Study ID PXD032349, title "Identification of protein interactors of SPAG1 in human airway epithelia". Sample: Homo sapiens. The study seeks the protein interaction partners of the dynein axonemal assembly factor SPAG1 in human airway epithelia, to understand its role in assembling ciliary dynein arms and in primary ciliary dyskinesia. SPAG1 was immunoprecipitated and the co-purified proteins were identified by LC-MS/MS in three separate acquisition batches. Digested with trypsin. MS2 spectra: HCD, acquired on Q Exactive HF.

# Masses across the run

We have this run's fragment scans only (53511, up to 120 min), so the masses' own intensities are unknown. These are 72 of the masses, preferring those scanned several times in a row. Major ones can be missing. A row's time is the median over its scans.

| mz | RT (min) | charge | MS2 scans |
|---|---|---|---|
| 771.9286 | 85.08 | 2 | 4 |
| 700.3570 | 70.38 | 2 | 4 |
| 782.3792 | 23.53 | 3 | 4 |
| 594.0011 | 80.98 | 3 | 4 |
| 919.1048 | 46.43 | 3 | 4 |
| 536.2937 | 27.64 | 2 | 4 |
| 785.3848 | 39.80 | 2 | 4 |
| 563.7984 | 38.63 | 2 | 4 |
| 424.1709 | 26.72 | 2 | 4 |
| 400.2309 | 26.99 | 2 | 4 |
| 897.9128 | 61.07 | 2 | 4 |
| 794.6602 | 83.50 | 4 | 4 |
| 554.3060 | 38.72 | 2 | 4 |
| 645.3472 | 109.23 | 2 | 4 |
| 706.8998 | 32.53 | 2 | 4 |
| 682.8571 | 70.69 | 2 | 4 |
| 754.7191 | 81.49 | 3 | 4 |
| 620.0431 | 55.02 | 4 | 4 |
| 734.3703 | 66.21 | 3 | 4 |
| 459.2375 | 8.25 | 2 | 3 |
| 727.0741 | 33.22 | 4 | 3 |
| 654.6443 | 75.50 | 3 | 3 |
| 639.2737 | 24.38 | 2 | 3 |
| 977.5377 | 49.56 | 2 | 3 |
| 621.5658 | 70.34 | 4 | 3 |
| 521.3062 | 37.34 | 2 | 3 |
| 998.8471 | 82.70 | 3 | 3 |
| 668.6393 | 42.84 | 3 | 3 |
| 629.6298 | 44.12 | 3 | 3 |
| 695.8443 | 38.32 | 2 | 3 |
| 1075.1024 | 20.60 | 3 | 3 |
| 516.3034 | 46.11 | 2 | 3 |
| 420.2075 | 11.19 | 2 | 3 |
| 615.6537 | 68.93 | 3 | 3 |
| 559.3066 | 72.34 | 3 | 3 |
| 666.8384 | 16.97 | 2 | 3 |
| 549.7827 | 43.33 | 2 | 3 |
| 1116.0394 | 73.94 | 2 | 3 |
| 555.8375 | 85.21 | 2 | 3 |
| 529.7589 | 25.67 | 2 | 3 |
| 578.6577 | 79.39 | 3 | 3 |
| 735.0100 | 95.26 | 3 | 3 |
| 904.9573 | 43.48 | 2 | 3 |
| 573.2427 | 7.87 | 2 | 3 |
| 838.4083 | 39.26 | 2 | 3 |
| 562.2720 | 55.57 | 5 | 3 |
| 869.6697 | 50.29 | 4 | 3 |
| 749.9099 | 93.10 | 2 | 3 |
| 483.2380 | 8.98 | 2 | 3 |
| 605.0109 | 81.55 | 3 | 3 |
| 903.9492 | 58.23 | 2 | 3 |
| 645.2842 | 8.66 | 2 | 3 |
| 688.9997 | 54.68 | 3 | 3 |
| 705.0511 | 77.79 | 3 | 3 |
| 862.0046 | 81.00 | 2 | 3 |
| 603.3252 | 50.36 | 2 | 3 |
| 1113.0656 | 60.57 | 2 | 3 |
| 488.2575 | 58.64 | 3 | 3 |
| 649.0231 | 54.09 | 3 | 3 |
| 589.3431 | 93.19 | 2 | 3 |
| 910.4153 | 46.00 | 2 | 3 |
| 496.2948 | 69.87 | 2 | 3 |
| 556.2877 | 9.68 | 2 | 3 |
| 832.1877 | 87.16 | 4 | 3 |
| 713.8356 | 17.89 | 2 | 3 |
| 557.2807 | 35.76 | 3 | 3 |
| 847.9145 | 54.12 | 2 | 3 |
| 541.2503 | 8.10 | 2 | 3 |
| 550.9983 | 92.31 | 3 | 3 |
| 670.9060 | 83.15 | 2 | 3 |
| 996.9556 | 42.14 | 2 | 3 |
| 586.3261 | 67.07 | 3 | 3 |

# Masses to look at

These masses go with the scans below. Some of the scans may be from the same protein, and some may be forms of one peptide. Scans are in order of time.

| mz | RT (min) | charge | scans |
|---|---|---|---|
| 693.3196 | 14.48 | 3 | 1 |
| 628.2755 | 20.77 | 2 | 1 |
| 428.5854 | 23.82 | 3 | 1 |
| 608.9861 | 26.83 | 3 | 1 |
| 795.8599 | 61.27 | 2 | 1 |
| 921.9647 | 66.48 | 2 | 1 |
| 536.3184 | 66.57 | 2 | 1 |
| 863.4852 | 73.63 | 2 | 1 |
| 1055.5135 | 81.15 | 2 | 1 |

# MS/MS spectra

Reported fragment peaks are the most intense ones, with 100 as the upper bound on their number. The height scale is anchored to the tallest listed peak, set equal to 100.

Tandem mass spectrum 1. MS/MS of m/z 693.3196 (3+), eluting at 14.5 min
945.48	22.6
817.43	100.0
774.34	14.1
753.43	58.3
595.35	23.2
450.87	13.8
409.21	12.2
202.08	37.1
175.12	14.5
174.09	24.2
Best match: NSGTQSDGEEKQPGLVM(+15.99)ER - uncertain
Fragment assignments: a(2) at 174.09, y(1) at 175.12, b(2) at 202.08, y(7)^2 at 409.21, y(7)-CH4SO at 753.43, y(7) at 817.43, y(8) at 945.48

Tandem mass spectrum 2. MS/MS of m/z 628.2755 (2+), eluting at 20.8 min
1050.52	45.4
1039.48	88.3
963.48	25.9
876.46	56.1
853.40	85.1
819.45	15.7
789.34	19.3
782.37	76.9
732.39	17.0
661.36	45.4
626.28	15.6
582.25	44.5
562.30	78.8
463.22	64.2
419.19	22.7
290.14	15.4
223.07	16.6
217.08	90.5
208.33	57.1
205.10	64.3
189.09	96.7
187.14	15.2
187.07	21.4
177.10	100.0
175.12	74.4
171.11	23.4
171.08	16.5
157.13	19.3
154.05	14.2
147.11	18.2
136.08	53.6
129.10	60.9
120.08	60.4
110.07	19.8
Best match: SEGEASLYEDR - secure
Fragment assignments: immonium Y at 136.08, y(1) at 175.12, int EG at 187.07, a(2) at 189.09, b(2) at 217.08, y(2) at 290.14, y(3) at 419.19, y(4) at 582.25, y(6) at 782.37, y(7) at 853.40, y(9) at 1039.48

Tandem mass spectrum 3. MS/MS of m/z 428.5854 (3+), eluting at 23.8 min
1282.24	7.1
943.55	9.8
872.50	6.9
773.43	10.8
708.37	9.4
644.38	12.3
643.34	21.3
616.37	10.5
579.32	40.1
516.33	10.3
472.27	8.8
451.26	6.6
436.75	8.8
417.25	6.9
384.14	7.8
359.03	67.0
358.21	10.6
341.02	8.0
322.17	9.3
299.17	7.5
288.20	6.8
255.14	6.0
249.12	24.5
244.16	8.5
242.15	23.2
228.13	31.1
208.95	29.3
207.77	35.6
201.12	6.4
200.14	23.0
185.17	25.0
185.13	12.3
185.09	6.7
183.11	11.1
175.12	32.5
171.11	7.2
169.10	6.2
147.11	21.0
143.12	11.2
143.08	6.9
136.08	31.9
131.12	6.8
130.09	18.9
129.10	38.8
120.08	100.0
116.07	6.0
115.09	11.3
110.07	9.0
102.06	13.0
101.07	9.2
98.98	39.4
Best match: LNIAVEQVNKR - secure
Fragment assignments: immonium Q at 101.07, immonium E at 102.06, y(1) at 175.12, a(2) at 200.14, b(2) at 228.13, y(3) at 417.25, y(7)^2 at 436.75, y(8)^2 at 472.27, y(4) at 516.33, y(5) at 644.38, y(6) at 773.43, y(7) at 872.50

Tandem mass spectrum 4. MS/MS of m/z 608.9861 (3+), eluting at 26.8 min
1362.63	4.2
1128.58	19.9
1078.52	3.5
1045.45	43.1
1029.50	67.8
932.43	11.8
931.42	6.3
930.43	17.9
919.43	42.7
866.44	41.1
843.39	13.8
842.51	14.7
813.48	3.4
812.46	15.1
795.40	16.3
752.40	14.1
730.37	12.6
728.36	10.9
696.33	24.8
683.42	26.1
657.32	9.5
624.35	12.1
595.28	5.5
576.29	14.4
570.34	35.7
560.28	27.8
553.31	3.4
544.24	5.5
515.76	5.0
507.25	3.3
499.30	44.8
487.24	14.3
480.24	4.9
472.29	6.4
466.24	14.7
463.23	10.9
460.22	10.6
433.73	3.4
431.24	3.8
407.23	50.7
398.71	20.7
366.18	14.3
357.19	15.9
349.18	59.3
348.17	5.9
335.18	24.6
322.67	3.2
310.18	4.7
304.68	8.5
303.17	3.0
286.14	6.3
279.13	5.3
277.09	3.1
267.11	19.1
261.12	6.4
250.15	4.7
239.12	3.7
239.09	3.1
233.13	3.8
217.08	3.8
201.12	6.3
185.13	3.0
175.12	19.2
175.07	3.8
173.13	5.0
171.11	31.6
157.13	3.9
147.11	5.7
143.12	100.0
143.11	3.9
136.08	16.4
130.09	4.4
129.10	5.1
Best match: AERPGLQNM(+15.99)ELAPVQR - secure
Fragment assignments: y(1) at 175.12, y(4)^2 at 250.15, y(2) at 303.17, b(3) at 357.19, b(8)^2 at 433.73, y(4) at 499.30, b(9)^2 at 507.25, y(5)-NH3 at 553.31, y(5) at 570.34, b(6) at 624.35, y(6) at 683.42, b(7) at 752.40, y(7) at 812.46, b(8) at 866.44
Probable co-eluting peptide: HEVPPHVYAVTEGAYR/3 at m/z 608.97, with b(2) at 267.11, b(3) at 366.18, b(4) at 463.23, y(4) at 466.24, b(5) at 560.28, y(5) at 595.28, y(6) at 696.33, y(7) at 795.40, y(9) at 1029.50, y(10) at 1128.58

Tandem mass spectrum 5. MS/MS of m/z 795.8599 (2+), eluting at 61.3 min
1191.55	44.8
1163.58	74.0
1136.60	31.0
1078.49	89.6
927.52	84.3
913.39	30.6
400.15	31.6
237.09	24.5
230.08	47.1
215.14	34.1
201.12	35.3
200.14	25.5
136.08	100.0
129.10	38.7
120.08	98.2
Best match: RDESDINTFIYM(+15.99)A - probable
Fragment assignments: immonium F at 120.08, immonium Y at 136.08, y(2) at 237.09, y(3) at 400.15, b(8)-H2O at 913.39, b(9) at 1078.49, b(10) at 1191.55

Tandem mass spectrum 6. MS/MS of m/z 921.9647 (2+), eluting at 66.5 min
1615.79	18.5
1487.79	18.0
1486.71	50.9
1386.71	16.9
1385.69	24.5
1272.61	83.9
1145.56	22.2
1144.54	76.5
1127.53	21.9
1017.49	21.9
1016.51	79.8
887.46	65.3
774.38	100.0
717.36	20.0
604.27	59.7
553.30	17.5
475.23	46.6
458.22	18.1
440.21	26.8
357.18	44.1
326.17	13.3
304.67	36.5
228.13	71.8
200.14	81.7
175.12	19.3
Best match: NLETLQQELGIEGENR - secure
Fragment assignments: y(1) at 175.12, a(2) at 200.14, b(2) at 228.13, b(3) at 357.18, b(4)-H2O at 440.21, b(4) at 458.22, y(4) at 475.23, b(5)-H2O at 553.30, y(5) at 604.27, y(6) at 717.36, y(7) at 774.38, y(8) at 887.46, y(9) at 1016.51, y(10)-NH3 at 1127.53, y(10) at 1144.54, y(11) at 1272.61, y(12) at 1385.69, y(14) at 1615.79

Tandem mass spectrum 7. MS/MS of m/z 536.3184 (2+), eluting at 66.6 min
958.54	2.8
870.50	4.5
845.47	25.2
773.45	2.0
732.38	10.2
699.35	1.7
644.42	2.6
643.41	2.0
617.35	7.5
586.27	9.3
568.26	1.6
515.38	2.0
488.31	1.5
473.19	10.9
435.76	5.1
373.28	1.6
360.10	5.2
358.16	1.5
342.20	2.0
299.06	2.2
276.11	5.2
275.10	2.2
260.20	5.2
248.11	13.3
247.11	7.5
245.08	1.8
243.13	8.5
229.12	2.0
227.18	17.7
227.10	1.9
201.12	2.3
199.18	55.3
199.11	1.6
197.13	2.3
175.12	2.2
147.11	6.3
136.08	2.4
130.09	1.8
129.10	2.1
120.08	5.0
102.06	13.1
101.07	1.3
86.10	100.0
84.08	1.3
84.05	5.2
Best match: LLLDEDLIK - secure
Fragment assignments: immonium E-H2O at 84.05, immonium K-NH3 at 84.08, immonium L/I at 86.10, immonium E at 102.06, y(1)-H2O at 129.10, y(1)-NH3 at 130.09, y(1) at 147.11, a(2) at 199.18, int LD-CO at 201.12, b(2) at 227.18, int LD at 229.12, int DE at 245.08, y(2) at 260.20, int LLD at 342.20, int LDE at 358.16, int DED at 360.10, y(3) at 373.28, int LDED at 473.19, y(4) at 488.31, y(5) at 617.35, b(6) at 699.35, y(6) at 732.38, y(7) at 845.47, y(8) at 958.54

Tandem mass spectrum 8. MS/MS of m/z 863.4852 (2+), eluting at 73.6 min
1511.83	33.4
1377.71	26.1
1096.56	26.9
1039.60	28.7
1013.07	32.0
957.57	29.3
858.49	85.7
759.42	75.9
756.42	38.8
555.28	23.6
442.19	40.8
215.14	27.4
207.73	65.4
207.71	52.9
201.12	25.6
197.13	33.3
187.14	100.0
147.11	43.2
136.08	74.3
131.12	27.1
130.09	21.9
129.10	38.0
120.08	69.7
Best match: TIPSEQLVVGDIVEVK - probable
Fragment assignments: y(1)-H2O at 129.10, y(1)-NH3 at 130.09, y(1) at 147.11, a(2) at 187.14, b(2)-H2O at 197.13, b(2) at 215.14, int PSEQ at 442.19, int PSEQL at 555.28, y(14)^2 at 756.42, y(7) at 759.42, y(8) at 858.49, y(9) at 957.57, y(14) at 1511.83

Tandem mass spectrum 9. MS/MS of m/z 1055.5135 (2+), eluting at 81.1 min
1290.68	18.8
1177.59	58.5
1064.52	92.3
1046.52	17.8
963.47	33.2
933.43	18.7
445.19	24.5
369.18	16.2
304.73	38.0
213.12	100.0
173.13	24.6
Best match: SLEDIDM(+15.99)LLTSGSAEGSLQK - probable
Fragment assignments: a(2) at 173.13, b(4) at 445.19, b(8) at 933.43, y(10) at 963.47, b(9) at 1046.52, y(11) at 1064.52, y(12) at 1177.59, y(13) at 1290.68

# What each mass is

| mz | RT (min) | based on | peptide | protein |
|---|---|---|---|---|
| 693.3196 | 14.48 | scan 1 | NSGTQSDGEEKQPGLVM(+15.99)ER (uncertain) | LLGL2, if the peptide is right |
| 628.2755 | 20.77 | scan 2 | SEGEASLYEDR | ODAD4 |
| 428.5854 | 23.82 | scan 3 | LNIAVEQVNKR | ATP12A |
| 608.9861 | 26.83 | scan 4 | AERPGLQNM(+15.99)ELAPVQR | LLGL2 |
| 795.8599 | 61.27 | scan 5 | RDESDINTFIYM(+15.99)A | CUL5 |
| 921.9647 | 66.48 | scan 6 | NLETLQQELGIEGENR | AFG3L2 |
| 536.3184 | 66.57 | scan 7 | LLLDEDLIK | ODAD4 |
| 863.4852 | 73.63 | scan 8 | TIPSEQLVVGDIVEVK | ATP12A |
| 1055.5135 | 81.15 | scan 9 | SLEDIDM(+15.99)LLTSGSAEGSLQK | ODAD4 |

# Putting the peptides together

- Scans 2, 7 and 9: 3 peptides of Outer dynein arm-docking complex subunit 4 (ODAD4, Q96NG3). These scans cover residues 204-212, 277-296 and 507-517 of its 672 residues.
- Scans 3 and 8: 2 peptides of Potassium-transporting ATPase alpha chain 2 (ATP12A, P54707). These scans cover residues 194-209 and 663-673 of its 1039 residues.